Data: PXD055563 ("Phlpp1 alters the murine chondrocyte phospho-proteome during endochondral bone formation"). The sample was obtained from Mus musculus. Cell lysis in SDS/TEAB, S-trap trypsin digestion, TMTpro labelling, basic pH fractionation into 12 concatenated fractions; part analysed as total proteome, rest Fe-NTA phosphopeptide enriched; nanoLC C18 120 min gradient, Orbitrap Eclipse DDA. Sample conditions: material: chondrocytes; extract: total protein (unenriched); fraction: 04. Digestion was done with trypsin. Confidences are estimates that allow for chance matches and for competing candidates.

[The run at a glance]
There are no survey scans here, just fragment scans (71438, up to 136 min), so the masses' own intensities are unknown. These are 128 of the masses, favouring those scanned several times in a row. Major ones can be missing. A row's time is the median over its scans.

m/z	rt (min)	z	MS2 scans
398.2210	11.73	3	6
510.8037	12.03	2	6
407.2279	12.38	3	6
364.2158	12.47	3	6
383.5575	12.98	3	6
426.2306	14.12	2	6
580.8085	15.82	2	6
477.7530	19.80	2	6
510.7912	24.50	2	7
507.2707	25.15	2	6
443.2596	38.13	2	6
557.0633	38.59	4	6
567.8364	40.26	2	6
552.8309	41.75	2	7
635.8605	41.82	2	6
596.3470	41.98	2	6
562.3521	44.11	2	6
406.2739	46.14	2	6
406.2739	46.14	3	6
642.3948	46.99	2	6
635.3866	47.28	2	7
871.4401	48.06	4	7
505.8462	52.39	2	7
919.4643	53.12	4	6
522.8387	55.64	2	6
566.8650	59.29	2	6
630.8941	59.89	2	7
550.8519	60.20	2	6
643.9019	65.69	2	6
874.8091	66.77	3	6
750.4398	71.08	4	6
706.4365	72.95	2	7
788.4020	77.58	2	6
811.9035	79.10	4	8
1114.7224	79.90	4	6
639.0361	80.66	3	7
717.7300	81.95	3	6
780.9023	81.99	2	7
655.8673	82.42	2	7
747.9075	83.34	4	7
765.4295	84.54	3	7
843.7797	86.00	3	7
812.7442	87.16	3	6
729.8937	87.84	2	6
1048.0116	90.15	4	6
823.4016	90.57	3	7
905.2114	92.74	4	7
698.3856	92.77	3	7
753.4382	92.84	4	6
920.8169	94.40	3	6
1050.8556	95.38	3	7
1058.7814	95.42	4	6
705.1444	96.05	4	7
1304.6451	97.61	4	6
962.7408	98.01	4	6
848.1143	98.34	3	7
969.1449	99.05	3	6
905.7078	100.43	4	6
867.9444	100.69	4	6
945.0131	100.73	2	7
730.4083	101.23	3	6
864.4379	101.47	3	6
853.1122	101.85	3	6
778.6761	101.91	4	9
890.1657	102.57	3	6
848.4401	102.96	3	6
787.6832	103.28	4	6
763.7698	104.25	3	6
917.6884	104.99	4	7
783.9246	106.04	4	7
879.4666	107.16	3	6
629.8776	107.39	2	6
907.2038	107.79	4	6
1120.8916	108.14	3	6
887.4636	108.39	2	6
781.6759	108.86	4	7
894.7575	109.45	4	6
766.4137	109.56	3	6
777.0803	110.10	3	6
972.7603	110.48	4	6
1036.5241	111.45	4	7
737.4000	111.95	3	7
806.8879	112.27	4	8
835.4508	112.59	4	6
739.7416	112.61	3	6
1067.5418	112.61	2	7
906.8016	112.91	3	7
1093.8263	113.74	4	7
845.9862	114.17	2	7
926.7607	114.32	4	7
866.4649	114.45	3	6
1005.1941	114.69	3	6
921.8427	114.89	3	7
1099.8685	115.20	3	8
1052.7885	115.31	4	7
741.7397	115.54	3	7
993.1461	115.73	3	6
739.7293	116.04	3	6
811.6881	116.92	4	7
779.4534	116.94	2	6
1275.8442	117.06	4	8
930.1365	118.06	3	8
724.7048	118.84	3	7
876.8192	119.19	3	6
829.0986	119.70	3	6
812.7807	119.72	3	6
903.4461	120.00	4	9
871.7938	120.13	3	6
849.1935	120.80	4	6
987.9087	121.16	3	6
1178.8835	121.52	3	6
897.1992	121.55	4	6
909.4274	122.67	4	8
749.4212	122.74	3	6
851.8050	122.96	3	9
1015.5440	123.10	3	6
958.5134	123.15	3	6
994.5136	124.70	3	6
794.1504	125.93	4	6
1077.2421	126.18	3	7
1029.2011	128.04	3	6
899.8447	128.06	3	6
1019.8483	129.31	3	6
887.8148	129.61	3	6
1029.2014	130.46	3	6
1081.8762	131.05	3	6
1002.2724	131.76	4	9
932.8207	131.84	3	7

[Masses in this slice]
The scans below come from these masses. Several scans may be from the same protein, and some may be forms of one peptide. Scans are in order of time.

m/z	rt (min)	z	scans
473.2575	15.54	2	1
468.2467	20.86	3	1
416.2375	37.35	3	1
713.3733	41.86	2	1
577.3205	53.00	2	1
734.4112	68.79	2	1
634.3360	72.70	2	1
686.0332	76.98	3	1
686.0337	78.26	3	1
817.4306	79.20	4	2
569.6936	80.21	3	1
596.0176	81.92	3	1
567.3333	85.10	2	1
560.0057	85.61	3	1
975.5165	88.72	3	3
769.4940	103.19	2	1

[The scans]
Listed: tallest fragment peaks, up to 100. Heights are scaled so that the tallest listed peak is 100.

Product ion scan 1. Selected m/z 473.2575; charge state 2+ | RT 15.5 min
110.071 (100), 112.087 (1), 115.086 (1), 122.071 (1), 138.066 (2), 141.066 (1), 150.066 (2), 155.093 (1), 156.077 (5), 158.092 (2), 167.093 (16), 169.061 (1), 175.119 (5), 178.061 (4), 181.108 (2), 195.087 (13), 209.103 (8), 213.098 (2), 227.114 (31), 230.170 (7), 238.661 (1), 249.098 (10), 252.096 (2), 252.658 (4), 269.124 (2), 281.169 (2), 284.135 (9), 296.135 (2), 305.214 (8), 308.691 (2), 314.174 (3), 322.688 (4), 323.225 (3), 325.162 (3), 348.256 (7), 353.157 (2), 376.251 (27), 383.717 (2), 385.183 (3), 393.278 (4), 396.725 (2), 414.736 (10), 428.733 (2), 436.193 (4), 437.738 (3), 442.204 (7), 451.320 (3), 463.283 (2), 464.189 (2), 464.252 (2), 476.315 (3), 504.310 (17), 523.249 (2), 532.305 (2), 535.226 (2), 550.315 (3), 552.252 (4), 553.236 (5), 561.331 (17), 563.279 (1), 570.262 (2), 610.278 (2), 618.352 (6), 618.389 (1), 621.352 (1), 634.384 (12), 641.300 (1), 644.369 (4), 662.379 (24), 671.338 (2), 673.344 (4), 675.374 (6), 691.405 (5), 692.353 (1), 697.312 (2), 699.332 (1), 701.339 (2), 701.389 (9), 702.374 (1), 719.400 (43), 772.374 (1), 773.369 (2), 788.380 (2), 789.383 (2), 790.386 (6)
Ion assignments: {"227.114": "y2", "284.135": "y3", "385.183": "y4", "442.204": "y5", "570.262": "y6", "376.251": "b1", "504.310": "b2", "561.331": "b3", "662.379": "b4", "719.400": "b5", "428.733": "b6 2+", "209.103": "y2-H2O", "552.252": "y6-H2O", "553.236": "y6-NH3", "644.369": "b4-H2O", "701.389": "b5-H2O", "702.374": "b5-NH3", "348.256": "a1", "476.315": "a2", "634.384": "a4", "691.405": "a5", "464.252": "prec-H2O 2+", "167.093": "internal GH-CO", "195.087": "internal GH", "296.135": "internal TGH", "353.157": "internal GTGH", "110.071": "immonium H", "305.214": "cleaved tag"}
Peptide: [TMTpro]-AQGTGHA
Confidence: near certain, 99%
Could also be: none close
Protein: Guanylate kinase (Guk1, Q64520)

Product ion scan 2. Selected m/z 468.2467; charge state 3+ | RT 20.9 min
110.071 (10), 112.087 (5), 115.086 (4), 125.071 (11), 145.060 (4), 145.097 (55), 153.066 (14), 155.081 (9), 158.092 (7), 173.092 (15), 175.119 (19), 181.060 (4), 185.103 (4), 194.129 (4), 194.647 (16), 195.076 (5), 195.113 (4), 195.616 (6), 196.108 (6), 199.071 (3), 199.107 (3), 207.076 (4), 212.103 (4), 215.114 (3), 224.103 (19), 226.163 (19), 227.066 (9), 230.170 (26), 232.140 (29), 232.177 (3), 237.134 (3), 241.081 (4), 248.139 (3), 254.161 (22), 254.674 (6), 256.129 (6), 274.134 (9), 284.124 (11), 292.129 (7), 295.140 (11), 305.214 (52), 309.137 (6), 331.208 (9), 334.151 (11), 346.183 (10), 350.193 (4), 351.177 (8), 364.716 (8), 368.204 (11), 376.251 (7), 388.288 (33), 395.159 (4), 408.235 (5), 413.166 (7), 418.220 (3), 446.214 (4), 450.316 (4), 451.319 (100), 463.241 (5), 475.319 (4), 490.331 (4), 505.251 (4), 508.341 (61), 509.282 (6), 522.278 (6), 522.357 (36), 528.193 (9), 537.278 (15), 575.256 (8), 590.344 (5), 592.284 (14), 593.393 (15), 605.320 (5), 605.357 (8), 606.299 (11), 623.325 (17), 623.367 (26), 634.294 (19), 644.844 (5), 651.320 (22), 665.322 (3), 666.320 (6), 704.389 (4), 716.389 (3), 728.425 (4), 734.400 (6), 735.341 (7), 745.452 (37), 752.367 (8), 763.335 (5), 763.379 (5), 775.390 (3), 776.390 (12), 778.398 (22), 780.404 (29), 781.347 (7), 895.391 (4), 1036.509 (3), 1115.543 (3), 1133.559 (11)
Ion assignments: {"451.319": "y1", "226.163": "y1 2+", "508.341": "y2", "254.674": "y2 2+", "623.367": "y3", "644.844": "y9 2+", "212.103": "b2", "368.204": "b3", "522.278": "b5", "651.320": "b6", "895.391": "b8", "490.331": "y2-H2O", "605.357": "y3-H2O", "734.400": "y4-H2O", "195.076": "b2-NH3", "350.193": "b3-H2O", "351.177": "b3-NH3", "505.251": "b5-NH3", "634.294": "b6-NH3", "763.335": "b7-NH3", "623.325": "a6", "284.124": "internal PGE", "408.235": "internal PRPG", "413.166": "internal PGEE", "528.193": "internal PGEED", "537.278": "internal PRPGE", "666.320": "internal PRPGEE", "112.087": "immonium R-NH3", "305.214": "cleaved tag"}
Peptide: NPRPGEEDGK[TMTpro]
Confidence: near certain, 99%
Could also be: none close
Protein: Guanylate kinase (Guk1, Q64520)

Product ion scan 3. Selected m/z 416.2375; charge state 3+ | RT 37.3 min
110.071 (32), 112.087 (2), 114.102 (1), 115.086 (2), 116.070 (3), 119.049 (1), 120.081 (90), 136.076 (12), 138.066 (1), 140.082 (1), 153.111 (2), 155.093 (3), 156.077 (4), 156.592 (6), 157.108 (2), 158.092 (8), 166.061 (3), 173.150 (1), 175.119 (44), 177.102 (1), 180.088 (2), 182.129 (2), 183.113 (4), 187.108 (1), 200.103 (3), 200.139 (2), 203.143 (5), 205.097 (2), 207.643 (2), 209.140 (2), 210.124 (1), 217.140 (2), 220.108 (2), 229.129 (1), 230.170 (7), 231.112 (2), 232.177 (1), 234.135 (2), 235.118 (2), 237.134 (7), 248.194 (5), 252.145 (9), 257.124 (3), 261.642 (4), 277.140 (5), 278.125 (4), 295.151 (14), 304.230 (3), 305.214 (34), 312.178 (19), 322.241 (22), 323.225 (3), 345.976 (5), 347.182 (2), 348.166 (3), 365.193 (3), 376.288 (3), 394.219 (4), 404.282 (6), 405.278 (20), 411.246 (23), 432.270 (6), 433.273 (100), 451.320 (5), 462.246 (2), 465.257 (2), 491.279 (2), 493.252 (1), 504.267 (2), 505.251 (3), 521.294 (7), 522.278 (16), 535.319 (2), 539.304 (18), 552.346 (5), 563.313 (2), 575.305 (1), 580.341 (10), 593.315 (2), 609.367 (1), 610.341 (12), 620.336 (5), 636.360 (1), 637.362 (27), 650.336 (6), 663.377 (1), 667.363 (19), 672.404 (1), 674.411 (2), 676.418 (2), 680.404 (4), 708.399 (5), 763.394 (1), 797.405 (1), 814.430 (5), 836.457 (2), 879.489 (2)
Ion assignments: {"175.119": "y1", "312.178": "y2", "156.592": "y2 2+", "411.246": "y3", "539.304": "y4", "610.341": "y5", "667.363": "y6", "814.430": "y7", "433.273": "b1", "580.341": "b2", "637.362": "b3", "708.399": "b4", "836.457": "b5", "157.108": "y1-H2O", "158.092": "y1-NH3", "295.151": "y2-NH3", "394.219": "y3-NH3", "521.294": "y4-H2O", "522.278": "y4-NH3", "261.642": "y4-NH3 2+", "593.315": "y5-NH3", "650.336": "y6-NH3", "797.405": "y7-NH3", "563.313": "b2-NH3", "620.336": "b3-NH3", "405.278": "a1", "552.346": "a2", "609.367": "a3", "680.404": "a4", "177.102": "internal FG-CO", "200.103": "internal AQ", "205.097": "internal FG", "209.140": "internal VH-CO", "237.134": "internal VH", "257.124": "internal GAQ", "365.193": "internal QVH", "110.071": "immonium H", "112.087": "immonium R-NH3", "120.081": "immonium F", "305.214": "cleaved tag"}
Peptide: [TMTpro]-QFGAQVHR
Confidence: near certain, 99%
Could also be: none close
Protein: N-acylneuraminate cytidylyltransferase (Cmas, Q99KK2)

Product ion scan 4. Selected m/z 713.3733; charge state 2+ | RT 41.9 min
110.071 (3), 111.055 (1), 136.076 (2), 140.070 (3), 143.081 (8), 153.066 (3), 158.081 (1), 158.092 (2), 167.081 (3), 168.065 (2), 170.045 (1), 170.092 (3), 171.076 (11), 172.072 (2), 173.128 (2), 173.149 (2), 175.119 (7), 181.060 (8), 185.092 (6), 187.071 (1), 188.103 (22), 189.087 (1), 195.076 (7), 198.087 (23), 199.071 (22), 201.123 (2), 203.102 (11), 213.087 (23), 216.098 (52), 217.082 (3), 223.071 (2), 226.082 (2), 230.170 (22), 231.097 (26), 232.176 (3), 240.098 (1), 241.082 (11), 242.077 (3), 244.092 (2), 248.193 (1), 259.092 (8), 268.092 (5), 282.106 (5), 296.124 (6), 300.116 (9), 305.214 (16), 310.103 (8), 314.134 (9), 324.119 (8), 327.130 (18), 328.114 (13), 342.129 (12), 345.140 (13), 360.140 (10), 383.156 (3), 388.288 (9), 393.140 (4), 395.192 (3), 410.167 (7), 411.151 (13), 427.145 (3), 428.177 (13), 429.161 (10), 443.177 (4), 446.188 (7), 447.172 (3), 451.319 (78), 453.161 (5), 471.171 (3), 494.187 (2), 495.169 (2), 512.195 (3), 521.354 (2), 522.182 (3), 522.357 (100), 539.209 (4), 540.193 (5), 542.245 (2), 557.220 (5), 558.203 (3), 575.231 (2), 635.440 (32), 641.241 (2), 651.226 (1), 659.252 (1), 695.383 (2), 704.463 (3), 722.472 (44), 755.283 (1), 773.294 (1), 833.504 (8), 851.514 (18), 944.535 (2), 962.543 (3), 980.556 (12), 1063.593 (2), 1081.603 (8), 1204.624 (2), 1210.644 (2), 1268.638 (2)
Ion assignments: {"451.319": "y1", "522.357": "y2", "635.440": "y3", "722.472": "y4", "851.514": "y5", "980.556": "y6", "1081.603": "y7", "1210.644": "y8", "216.098": "b2", "345.140": "b3", "446.188": "b4", "575.231": "b5", "704.463": "y4-H2O", "833.504": "y5-H2O", "962.543": "y6-H2O", "1063.593": "y7-H2O", "198.087": "b2-H2O", "199.071": "b2-NH3", "327.130": "b3-H2O", "328.114": "b3-NH3", "428.177": "b4-H2O", "429.161": "b4-NH3", "557.220": "b5-H2O", "558.203": "b5-NH3", "773.294": "b7-H2O", "188.103": "a2", "173.128": "internal SL-CO", "189.087": "internal ES-CO", "201.123": "internal SL", "203.102": "internal TE-CO", "213.087": "internal TE-H2O", "217.082": "internal ES", "231.097": "internal TE", "241.082": "internal EE-H2O", "259.092": "internal EE", "342.129": "internal ETE-H2O", "360.140": "internal ETE", "447.172": "internal TEES", "305.214": "cleaved tag"}
Peptide: NTETEESLAK[TMTpro]
Confidence: near certain, 99%
Could also be: none close
Protein: Guanylate kinase (Guk1, Q64520)

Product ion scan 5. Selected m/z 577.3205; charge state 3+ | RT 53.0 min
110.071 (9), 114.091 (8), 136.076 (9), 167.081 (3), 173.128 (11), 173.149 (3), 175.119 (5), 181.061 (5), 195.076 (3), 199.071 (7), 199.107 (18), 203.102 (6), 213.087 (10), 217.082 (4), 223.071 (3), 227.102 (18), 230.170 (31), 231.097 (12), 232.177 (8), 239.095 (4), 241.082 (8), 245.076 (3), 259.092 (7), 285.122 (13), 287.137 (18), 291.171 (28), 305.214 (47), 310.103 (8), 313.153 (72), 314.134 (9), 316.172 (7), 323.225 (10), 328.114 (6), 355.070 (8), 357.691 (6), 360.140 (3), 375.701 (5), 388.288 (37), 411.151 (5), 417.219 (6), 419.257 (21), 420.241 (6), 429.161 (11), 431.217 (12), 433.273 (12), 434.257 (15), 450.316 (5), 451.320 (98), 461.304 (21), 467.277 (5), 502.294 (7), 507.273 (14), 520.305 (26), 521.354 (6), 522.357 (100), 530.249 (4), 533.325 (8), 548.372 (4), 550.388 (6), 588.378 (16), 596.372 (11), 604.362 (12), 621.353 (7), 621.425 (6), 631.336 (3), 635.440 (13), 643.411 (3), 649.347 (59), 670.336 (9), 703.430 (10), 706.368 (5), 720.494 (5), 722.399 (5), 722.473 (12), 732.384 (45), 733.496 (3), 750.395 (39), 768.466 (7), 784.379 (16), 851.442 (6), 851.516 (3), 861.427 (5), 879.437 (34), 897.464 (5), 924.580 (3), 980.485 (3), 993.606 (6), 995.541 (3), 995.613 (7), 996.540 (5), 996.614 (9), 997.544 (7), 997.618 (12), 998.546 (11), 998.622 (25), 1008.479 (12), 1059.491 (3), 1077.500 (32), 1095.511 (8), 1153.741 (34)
Relative to scan 4, the neutral mass is about 304.21 Da heavier. The peaks in common include scan 4's y1, y2, y3, y4 and y5. Moved by the same mass: that scan's b2 to 520.305, b3 to 649.347, b4 to 750.395, b5 to 879.437.
Ion assignments: {"451.320": "y1", "522.357": "y2", "635.440": "y3", "722.473": "y4", "851.516": "y5", "419.257": "b1", "520.305": "b2", "649.347": "b3", "750.395": "b4", "879.437": "b5", "1008.479": "b6", "1095.511": "b7", "502.294": "b2-H2O", "631.336": "b3-H2O", "732.384": "b4-H2O", "861.427": "b5-H2O", "1077.500": "b7-H2O", "621.353": "a3", "722.399": "a4", "851.442": "a5", "980.485": "a6", "360.140": "internal ETE", "305.214": "cleaved tag"}
Peptide: [TMTpro]-NTETEESLAK[TMTpro]
Confidence: near certain, 99%
Could also be: none close
Protein: Guanylate kinase (Guk1, Q64520)

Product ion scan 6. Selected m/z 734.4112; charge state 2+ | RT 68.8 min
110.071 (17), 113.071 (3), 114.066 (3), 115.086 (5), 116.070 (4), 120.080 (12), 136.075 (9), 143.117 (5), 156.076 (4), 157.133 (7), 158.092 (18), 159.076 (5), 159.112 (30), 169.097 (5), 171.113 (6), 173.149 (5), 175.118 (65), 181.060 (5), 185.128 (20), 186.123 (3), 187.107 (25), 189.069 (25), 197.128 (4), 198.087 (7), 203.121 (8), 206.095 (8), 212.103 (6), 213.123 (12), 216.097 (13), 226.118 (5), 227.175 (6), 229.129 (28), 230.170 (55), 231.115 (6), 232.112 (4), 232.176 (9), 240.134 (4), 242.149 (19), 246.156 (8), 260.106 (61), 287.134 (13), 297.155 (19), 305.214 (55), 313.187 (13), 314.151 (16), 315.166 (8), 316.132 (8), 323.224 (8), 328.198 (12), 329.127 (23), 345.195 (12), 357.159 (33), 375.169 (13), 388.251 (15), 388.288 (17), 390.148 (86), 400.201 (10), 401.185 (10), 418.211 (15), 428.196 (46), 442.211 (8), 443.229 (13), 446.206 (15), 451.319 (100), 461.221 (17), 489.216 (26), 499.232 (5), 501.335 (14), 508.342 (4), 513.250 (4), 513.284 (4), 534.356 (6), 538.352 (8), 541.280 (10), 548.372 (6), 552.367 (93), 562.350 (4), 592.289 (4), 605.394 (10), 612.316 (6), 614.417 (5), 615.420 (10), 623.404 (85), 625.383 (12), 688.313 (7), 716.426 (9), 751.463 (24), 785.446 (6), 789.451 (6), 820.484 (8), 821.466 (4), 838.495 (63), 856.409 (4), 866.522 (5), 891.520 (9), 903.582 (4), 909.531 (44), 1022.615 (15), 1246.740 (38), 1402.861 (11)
Ion assignments: {"451.319": "y1", "552.367": "y2", "623.404": "y3", "751.463": "y4", "838.495": "y5", "909.531": "y6", "1022.615": "y7", "187.107": "b2", "375.169": "b4", "446.206": "b5", "534.356": "y2-H2O", "605.394": "y3-H2O", "820.484": "y5-H2O", "821.466": "y5-NH3", "891.520": "y6-H2O", "169.097": "b2-H2O", "357.159": "b4-H2O", "428.196": "b5-H2O", "541.280": "b6-H2O", "612.316": "b7-H2O", "159.112": "a2", "418.211": "a5", "242.149": "internal GAL", "260.106": "internal MGA", "287.134": "internal ASQ", "313.187": "internal GALA", "305.214": "cleaved tag"}
Peptide: SVMGALASQATK[TMTpro]
Confidence: near certain, 99%
Could also be: none close
Protein: 26S proteasome non-ATPase regulatory subunit 4 (Psmd4, O35226)

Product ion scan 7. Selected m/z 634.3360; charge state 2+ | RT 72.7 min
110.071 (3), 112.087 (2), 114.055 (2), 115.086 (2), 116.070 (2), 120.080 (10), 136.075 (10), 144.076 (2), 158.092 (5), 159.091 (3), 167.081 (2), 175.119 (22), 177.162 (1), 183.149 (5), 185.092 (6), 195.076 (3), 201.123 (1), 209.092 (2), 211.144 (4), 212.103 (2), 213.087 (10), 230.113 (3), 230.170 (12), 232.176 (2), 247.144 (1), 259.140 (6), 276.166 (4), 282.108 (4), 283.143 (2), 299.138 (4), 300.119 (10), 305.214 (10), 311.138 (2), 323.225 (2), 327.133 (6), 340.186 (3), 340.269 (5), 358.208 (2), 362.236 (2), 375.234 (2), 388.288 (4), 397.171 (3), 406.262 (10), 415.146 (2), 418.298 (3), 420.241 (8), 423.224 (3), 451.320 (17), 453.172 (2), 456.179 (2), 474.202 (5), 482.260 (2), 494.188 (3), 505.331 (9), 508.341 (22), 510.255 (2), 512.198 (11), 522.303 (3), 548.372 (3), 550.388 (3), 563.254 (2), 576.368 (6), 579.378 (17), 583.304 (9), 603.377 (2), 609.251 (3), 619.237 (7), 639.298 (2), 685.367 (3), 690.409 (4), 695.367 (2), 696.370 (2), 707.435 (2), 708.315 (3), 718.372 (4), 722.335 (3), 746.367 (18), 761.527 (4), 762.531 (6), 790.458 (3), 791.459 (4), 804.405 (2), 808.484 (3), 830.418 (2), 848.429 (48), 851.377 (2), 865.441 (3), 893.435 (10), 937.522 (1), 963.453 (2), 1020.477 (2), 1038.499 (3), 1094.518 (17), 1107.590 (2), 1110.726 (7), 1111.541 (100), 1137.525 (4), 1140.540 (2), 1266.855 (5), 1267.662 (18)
Ion assignments: {"175.119": "y1", "276.166": "y2", "375.234": "y3", "522.303": "y4", "685.367": "y5", "848.429": "y6", "420.241": "b1", "583.304": "b2", "746.367": "b3", "893.435": "b4", "158.092": "y1-NH3", "259.140": "y2-NH3", "358.208": "y3-NH3", "830.418": "y6-H2O", "718.372": "a3", "865.441": "a4", "1267.662": "prec", "474.202": "internal YYF", "112.087": "immonium R-NH3", "120.080": "immonium F", "136.075": "immonium Y", "305.214": "cleaved tag"}
Peptide: [TMTpro]-DYYFVTR
Confidence: near certain, 99%
Could also be: none close
Protein: Guanylate kinase (Guk1, Q64520)

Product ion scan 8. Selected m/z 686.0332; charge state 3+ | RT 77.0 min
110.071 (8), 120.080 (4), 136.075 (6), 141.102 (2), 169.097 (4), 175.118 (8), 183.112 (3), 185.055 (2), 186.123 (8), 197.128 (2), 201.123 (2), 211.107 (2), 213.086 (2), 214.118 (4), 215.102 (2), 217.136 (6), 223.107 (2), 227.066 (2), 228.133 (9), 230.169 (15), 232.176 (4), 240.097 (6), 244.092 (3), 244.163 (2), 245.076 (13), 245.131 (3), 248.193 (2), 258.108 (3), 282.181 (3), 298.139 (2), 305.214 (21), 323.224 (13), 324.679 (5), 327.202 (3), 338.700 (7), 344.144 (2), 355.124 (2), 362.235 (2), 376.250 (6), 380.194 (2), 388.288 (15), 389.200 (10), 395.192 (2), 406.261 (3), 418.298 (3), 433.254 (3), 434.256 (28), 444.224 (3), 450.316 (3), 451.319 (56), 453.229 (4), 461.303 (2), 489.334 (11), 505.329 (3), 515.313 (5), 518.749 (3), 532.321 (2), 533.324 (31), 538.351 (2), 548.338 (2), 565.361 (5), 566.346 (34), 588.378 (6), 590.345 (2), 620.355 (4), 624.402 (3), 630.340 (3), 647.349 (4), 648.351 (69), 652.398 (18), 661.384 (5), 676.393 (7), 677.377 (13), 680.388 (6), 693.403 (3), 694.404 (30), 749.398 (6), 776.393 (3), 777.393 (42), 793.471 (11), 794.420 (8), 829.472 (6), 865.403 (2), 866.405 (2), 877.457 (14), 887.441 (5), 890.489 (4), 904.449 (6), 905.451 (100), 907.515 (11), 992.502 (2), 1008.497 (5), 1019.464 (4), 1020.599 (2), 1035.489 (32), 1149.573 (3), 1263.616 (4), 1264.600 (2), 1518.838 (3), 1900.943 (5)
Ion assignments: {"451.319": "y1", "566.346": "y2", "694.404": "y3", "793.471": "y4", "907.515": "y5", "1020.599": "y6", "434.256": "b1", "533.324": "b2", "648.351": "b3", "777.393": "b4", "905.451": "b5", "1149.573": "b7", "1263.616": "b8", "548.338": "y2-H2O", "676.393": "y3-H2O", "677.377": "y3-NH3", "890.489": "y5-NH3", "515.313": "b2-H2O", "630.340": "b3-H2O", "887.441": "b5-H2O", "1019.464": "b6-NH3", "406.261": "a1", "505.329": "a2", "620.355": "a3", "749.398": "a4", "877.457": "a5", "186.123": "internal NV-CO", "214.118": "internal NV", "215.102": "internal VD", "217.136": "internal ML-CO", "227.066": "internal DE-H2O", "228.133": "internal LN", "240.097": "internal EQ-H2O", "244.092": "internal QN[Deamidated]", "245.076": "internal DE", "245.131": "internal ML", "258.108": "internal EQ", "327.202": "internal LNV", "344.144": "internal VDE", "305.214": "cleaved tag"}
Peptide: [TMTpro]-EVDEQMLNVQN[Deamidated]K[TMTpro]
Confidence: near certain, 98%
Could also be: none close
Protein: Tubulin beta-5 chain (Tubb5, P99024) (or a close relative)

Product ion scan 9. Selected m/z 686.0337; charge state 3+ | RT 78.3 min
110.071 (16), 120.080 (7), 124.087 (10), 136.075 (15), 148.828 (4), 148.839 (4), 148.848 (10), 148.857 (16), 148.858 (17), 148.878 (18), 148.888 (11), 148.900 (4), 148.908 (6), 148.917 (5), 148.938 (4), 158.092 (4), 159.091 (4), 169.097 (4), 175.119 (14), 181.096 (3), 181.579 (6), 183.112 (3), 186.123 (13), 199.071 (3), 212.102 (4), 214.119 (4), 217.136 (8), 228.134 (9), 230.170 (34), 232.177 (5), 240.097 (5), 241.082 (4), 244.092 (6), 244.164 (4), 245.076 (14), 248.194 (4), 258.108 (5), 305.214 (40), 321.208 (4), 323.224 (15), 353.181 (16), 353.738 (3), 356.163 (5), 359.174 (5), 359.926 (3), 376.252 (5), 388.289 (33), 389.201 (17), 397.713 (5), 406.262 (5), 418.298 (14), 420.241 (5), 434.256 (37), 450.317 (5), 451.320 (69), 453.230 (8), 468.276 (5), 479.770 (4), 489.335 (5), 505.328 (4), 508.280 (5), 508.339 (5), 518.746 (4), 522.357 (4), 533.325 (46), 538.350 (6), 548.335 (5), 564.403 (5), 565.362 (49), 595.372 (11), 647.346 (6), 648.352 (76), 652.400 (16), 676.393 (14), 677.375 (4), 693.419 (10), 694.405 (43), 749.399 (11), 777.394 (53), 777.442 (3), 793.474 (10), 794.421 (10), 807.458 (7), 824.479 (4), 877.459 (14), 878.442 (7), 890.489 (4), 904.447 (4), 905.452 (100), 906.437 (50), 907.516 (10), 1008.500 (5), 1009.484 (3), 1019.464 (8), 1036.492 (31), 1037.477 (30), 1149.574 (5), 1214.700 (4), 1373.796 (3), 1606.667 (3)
Same precursor as scan 8. A modification may sit on another residue here, which would move the fragments between the two sites. The peaks in common include that scan's b3, b4, b5, b7, y1, y3, y4 and y5.
Ion assignments: {"451.320": "y1", "565.362": "y2", "694.405": "y3", "793.474": "y4", "907.516": "y5", "434.256": "b1", "533.325": "b2", "648.352": "b3", "777.394": "b4", "905.452": "b5", "1036.492": "b6", "1149.574": "b7", "548.335": "y2-NH3", "676.393": "y3-H2O", "677.375": "y3-NH3", "890.489": "y5-NH3", "1019.464": "b6-NH3", "406.262": "a1", "505.328": "a2", "749.399": "a4", "877.459": "a5", "1008.500": "a6", "186.123": "internal NV-CO", "214.119": "internal NV", "228.134": "internal LN", "240.097": "internal EQ-H2O", "244.092": "internal Q[Deamidated]N", "245.076": "internal DE", "258.108": "internal EQ", "359.174": "internal MLN", "305.214": "cleaved tag"}
Peptide: [TMTpro]-EVDEQMLNVQ[Deamidated]NK[TMTpro]
Confidence: very likely, 95%
Could also be: none close
Protein: Tubulin beta-5 chain (Tubb5, P99024) (or a close relative)

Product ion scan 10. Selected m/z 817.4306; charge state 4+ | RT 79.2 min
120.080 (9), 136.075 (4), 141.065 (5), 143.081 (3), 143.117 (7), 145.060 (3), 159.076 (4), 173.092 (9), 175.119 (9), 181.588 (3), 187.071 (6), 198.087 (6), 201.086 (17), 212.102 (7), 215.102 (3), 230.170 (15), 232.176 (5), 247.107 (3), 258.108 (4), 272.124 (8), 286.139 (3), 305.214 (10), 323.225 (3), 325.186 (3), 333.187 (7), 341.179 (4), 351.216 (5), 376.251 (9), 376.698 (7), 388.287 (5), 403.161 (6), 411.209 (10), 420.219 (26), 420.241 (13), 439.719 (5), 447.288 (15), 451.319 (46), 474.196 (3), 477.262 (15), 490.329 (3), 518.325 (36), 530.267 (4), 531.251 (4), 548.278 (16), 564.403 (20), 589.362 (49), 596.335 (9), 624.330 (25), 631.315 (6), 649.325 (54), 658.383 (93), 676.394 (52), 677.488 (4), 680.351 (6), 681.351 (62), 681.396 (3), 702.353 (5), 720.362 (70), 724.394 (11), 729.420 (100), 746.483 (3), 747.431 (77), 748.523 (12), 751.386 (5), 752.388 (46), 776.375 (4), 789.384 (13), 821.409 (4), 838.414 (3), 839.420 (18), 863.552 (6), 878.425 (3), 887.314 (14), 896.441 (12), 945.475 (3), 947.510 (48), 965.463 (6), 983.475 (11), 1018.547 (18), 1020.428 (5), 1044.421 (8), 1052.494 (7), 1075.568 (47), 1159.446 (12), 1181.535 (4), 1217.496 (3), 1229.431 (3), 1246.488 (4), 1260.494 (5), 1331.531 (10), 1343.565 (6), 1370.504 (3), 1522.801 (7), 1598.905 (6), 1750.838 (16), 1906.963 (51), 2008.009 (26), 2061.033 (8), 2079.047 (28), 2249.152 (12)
Ion assignments: {"451.319": "y1", "564.403": "y2", "677.488": "y3", "748.523": "y4", "863.552": "y5", "1522.801": "y11", "1906.963": "y15", "2008.009": "y16", "2079.047": "y17", "2249.152": "y19", "376.251": "b1", "447.288": "b2", "518.325": "b3", "589.362": "b4", "676.394": "b5", "747.431": "b6", "947.510": "b8", "1018.547": "b9", "1075.568": "b10", "724.394": "y10-H2O 2+", "945.475": "y15-NH3 2+", "2061.033": "y17-H2O", "658.383": "b5-H2O", "729.420": "b6-H2O", "490.329": "a3", "141.065": "internal AS-H2O", "143.081": "internal AA", "159.076": "internal AS", "173.092": "internal AT", "187.071": "internal EG", "201.086": "internal AE", "258.108": "internal EAG", "272.124": "internal AAE", "474.196": "internal RDSD", "305.214": "cleaved tag"}
Peptide: [TMTpro]-AAAASAAEAGIATPGTEGERDSDDALLK[TMTpro]
Confidence: near certain, 99%
Could also be: none close
Protein: a variant or close relative of 26S proteasome non-ATPase regulatory subunit 4 (Psmd4, O35226)

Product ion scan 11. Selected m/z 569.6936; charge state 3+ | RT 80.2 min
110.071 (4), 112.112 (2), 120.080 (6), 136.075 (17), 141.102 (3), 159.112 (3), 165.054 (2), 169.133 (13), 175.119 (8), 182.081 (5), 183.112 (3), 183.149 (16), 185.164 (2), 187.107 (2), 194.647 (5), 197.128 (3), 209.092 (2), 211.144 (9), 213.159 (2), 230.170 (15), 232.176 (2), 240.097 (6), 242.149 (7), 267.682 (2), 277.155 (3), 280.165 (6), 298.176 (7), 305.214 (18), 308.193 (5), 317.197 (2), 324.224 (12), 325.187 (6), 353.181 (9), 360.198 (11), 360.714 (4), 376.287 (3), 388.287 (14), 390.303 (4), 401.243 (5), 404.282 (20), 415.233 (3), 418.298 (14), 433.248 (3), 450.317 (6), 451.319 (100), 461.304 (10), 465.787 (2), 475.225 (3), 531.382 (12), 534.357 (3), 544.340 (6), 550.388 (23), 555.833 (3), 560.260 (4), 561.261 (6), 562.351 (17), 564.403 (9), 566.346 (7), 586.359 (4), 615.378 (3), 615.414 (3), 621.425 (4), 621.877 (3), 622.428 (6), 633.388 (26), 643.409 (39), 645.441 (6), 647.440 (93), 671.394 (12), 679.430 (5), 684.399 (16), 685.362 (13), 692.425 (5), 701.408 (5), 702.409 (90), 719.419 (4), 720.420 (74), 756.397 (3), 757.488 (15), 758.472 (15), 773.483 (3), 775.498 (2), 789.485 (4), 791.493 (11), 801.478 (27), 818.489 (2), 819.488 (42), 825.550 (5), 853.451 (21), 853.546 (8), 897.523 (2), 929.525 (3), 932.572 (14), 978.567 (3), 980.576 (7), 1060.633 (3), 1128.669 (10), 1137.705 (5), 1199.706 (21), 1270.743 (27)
Ion assignments: {"451.319": "y1", "550.388": "y2", "647.440": "y3", "324.224": "y3 2+", "775.498": "y4", "404.282": "b1", "461.304": "b2", "562.351": "b3", "633.388": "b4", "720.420": "b5", "819.488": "b6", "932.572": "b7", "1060.633": "b8", "757.488": "y4-H2O", "758.472": "y4-NH3", "544.340": "b3-H2O", "615.378": "b4-H2O", "702.409": "b5-H2O", "801.478": "b6-H2O", "376.287": "a1", "534.357": "a3", "692.425": "a5", "791.493": "a6", "159.112": "internal SV-CO", "169.133": "internal PV-CO", "185.164": "internal VL-CO", "187.107": "internal SV", "197.128": "internal PV", "213.159": "internal VL", "242.149": "internal LQ", "325.187": "internal QPV", "305.214": "cleaved tag"}
Peptide: [TMTpro]-VGTASVLQPVK[TMTpro]
Confidence: near certain, 99%
Could also be: none close
Protein: Transcriptional regulator QRICH1 (Qrich1, Q3UA37)

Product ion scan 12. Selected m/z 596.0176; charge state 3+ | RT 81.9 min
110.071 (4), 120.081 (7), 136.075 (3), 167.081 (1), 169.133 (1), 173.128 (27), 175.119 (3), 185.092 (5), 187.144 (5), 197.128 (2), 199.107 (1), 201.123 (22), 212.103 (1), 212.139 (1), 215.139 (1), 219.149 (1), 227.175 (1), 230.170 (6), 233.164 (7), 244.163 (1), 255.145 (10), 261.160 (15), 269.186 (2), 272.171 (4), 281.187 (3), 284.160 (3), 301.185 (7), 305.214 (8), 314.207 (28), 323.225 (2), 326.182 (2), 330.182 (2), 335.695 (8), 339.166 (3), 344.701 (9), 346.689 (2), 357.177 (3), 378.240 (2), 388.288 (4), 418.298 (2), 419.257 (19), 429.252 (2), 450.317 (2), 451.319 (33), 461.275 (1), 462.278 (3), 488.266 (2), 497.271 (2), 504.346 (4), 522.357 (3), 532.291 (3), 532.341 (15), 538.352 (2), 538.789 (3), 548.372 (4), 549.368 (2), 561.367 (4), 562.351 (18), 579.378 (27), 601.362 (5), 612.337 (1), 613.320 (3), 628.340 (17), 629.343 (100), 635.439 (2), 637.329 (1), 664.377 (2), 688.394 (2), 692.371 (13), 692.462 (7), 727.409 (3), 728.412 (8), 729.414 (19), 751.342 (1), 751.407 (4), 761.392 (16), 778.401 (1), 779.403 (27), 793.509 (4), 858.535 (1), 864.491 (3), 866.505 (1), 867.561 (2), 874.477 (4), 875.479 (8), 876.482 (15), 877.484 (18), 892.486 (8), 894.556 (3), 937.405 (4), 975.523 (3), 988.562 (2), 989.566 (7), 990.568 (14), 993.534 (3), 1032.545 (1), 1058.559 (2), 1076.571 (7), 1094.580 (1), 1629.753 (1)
Ion assignments: {"451.319": "y1", "579.378": "y2", "692.462": "y3", "793.509": "y4", "894.556": "y5", "419.257": "b1", "532.341": "b2", "692.371": "b3", "779.403": "b4", "892.486": "b5", "993.534": "b6", "1094.580": "b7", "561.367": "y2-H2O", "562.351": "y2-NH3", "761.392": "b4-H2O", "874.477": "b5-H2O", "975.523": "b6-H2O", "1076.571": "b7-H2O", "504.346": "a2", "664.377": "a3", "751.407": "a4", "864.491": "a5", "305.214": "cleaved tag"}
Peptide: [TMTpro]-NIC[Carbamidomethyl]SLTTIQK[TMTpro]
Confidence: near certain, 99%
Could also be: none close
Protein: WD repeat domain phosphoinositide-interacting protein 2 (Wipi2, Q80W47)

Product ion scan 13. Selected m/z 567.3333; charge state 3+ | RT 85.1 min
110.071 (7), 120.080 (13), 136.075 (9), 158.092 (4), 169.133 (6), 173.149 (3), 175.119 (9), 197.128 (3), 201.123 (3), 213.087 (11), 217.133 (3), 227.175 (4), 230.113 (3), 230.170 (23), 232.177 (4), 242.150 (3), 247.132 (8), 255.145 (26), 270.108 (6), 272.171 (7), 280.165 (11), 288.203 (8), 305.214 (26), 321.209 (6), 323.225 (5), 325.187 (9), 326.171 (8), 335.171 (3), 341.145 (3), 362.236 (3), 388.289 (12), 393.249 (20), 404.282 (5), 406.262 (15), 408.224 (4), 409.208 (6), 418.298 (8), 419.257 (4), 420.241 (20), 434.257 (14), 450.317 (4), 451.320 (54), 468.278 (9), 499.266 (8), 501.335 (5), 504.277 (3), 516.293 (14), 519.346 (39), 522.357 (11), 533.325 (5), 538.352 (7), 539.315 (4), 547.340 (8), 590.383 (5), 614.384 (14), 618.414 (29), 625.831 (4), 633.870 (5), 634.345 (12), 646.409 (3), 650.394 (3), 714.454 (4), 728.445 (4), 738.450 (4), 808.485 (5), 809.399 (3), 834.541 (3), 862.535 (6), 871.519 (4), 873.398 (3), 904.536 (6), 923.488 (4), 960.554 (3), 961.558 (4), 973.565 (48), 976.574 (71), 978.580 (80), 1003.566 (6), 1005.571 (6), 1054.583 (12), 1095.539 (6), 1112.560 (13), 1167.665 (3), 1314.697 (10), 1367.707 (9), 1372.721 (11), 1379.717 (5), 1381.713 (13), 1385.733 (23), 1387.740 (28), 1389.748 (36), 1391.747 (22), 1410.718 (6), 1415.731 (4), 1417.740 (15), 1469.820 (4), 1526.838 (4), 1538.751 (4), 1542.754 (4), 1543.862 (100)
Ion assignments: no ion series assigned
Peptide: no reliable match

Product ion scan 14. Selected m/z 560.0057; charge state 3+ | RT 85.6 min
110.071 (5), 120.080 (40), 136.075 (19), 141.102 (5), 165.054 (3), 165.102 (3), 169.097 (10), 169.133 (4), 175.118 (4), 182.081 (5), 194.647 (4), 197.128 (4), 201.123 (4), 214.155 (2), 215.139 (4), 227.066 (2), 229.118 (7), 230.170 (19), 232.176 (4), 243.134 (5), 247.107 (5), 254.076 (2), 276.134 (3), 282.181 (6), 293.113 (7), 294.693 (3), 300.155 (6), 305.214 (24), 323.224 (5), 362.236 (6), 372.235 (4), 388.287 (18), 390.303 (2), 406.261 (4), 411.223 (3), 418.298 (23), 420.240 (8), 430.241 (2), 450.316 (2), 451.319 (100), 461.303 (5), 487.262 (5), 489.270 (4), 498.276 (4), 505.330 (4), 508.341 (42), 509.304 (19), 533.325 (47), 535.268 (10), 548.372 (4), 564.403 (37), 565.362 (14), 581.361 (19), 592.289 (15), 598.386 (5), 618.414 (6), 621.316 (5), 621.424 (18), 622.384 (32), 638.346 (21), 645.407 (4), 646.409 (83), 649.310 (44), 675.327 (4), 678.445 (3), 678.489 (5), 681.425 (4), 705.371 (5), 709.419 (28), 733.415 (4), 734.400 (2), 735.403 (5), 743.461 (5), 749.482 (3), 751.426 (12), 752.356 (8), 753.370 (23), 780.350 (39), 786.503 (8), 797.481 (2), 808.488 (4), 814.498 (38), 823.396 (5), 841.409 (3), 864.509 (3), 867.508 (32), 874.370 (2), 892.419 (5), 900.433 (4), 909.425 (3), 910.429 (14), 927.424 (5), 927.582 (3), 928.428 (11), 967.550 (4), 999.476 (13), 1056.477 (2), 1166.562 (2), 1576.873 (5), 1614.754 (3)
Ion assignments: {"451.319": "y1", "565.362": "y2", "622.384": "y3", "751.426": "y4", "864.509": "y5", "533.325": "b2", "646.409": "b3", "743.461": "b4", "814.498": "b5", "927.582": "b6", "733.415": "y4-H2O", "734.400": "y4-NH3", "406.261": "a1", "505.330": "a2", "618.414": "a3", "786.503": "a5", "282.181": "internal LPA", "300.155": "internal LEG", "411.223": "internal PALE", "305.214": "cleaved tag"}
Peptide: [TMTpro]-EVLPALEGNK[TMTpro]
Confidence: near certain, 99%
Could also be: none close
Protein: Prefoldin subunit 2 (Pfdn2, O70591)

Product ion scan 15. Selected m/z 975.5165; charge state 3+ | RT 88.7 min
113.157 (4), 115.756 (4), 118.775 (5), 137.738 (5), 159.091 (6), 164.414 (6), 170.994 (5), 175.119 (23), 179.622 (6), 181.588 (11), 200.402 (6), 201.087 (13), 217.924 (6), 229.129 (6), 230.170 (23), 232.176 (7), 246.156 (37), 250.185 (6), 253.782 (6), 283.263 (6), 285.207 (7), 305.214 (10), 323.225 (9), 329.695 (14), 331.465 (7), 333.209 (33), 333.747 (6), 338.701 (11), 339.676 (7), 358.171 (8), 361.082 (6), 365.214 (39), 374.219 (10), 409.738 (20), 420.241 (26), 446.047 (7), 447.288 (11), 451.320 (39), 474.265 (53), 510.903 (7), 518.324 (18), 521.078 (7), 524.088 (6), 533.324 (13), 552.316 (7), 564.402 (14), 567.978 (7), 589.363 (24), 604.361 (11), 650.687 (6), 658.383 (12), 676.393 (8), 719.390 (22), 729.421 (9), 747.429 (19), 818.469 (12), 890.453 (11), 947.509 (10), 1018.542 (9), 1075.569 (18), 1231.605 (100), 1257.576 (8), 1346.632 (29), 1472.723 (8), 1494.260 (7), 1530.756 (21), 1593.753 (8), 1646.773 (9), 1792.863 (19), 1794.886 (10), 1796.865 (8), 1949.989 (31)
Ion assignments: {"451.320": "y1", "564.402": "y2", "447.288": "b2", "518.324": "b3", "589.363": "b4", "676.393": "b5", "747.429": "b6", "818.469": "b7", "947.509": "b8", "1018.542": "b9", "1075.569": "b10", "658.383": "b5-H2O", "729.421": "b6-H2O", "305.214": "cleaved tag"}
Peptide: [TMTpro]-AAAASAAEAGIATPGTEDSDDALLK[TMTpro]
Confidence: very likely, 90%
Could also be: none close
Protein: 26S proteasome non-ATPase regulatory subunit 4 (Psmd4, O35226)

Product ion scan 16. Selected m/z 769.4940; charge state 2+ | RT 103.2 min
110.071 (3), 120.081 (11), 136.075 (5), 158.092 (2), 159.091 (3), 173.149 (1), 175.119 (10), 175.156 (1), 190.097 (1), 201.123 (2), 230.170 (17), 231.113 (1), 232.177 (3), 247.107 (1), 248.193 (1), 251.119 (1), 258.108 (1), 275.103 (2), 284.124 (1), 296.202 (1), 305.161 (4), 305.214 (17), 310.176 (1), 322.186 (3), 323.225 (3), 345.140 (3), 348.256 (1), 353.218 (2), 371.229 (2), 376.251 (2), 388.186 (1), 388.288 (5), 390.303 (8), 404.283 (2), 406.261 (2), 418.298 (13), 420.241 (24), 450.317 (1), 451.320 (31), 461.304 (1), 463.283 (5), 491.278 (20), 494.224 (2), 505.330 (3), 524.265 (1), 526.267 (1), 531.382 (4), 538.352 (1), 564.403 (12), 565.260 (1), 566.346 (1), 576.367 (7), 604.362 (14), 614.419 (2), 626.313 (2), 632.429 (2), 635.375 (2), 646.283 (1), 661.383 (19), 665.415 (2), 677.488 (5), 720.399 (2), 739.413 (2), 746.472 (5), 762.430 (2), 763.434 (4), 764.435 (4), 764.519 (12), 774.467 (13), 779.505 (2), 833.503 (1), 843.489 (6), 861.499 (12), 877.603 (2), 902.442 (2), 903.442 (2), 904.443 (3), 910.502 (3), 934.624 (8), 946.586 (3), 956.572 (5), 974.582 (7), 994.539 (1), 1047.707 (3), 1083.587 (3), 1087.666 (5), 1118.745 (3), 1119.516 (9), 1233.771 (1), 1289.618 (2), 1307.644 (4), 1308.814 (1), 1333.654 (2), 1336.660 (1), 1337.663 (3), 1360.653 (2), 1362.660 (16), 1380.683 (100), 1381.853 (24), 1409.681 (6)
Ion assignments: {"451.320": "y1", "564.403": "y2", "677.488": "y3", "764.519": "y4", "877.603": "y5", "934.624": "y6", "1047.707": "y7", "1118.745": "y8", "420.241": "b1", "491.278": "b2", "604.362": "b3", "661.383": "b4", "774.467": "b5", "861.499": "b6", "974.582": "b7", "1087.666": "b8", "843.489": "b6-H2O", "956.572": "b7-H2O", "463.283": "a2", "576.367": "a3", "746.472": "a5", "833.503": "a6", "946.586": "a7", "371.229": "internal IGIS", "305.214": "cleaved tag"}
Peptide: [TMTpro]-DAIGISLLK[TMTpro]
Confidence: near certain, 99%
Could also be: none close
Protein: N-acylneuraminate cytidylyltransferase (Cmas, Q99KK2)

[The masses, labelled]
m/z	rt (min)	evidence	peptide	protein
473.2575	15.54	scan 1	[TMTpro]-AQGTGHA	Guk1
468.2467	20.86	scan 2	NPRPGEEDGK[TMTpro]	Guk1
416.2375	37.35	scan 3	[TMTpro]-QFGAQVHR	Cmas
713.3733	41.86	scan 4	NTETEESLAK[TMTpro]	Guk1
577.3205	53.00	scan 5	[TMTpro]-NTETEESLAK[TMTpro]	Guk1
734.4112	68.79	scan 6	SVMGALASQATK[TMTpro]	Psmd4
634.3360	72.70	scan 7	[TMTpro]-DYYFVTR	Guk1
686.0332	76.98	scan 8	[TMTpro]-EVDEQMLNVQN[Deamidated]K[TMTpro]	Tubb5 (or a close relative)
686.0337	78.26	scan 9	[TMTpro]-EVDEQMLNVQ[Deamidated]NK[TMTpro]	Tubb5 (or a close relative)
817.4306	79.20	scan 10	[TMTpro]-AAAASAAEAGIATPGTEGERDSDDALLK[TMTpro]	a variant or close relative of Psmd4
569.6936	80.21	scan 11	[TMTpro]-VGTASVLQPVK[TMTpro]	Qrich1
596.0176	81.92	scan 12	[TMTpro]-NIC[Carbamidomethyl]SLTTIQK[TMTpro]	Wipi2
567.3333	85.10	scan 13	unknown	-
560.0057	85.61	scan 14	[TMTpro]-EVLPALEGNK[TMTpro]	Pfdn2
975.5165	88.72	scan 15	[TMTpro]-AAAASAAEAGIATPGTEDSDDALLK[TMTpro]	Psmd4
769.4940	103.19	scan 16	[TMTpro]-DAIGISLLK[TMTpro]	Cmas

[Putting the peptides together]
- Scans 1, 2, 4, 5 and 7: 4 peptides of Guanylate kinase (Guk1, Q64520). These scans cover residues 42-58, 138-147 and 192-198 of its 198 residues.
- Scans 3 and 16: 2 peptides of N-acylneuraminate cytidylyltransferase (Cmas, Q99KK2). These scans cover residues 101-108 and 305-313 of its 432 residues.
- Scans 6, 10 and 15: 3 peptides of 26S proteasome non-ATPase regulatory subunit 4 (Psmd4, O35226) or of its close relatives.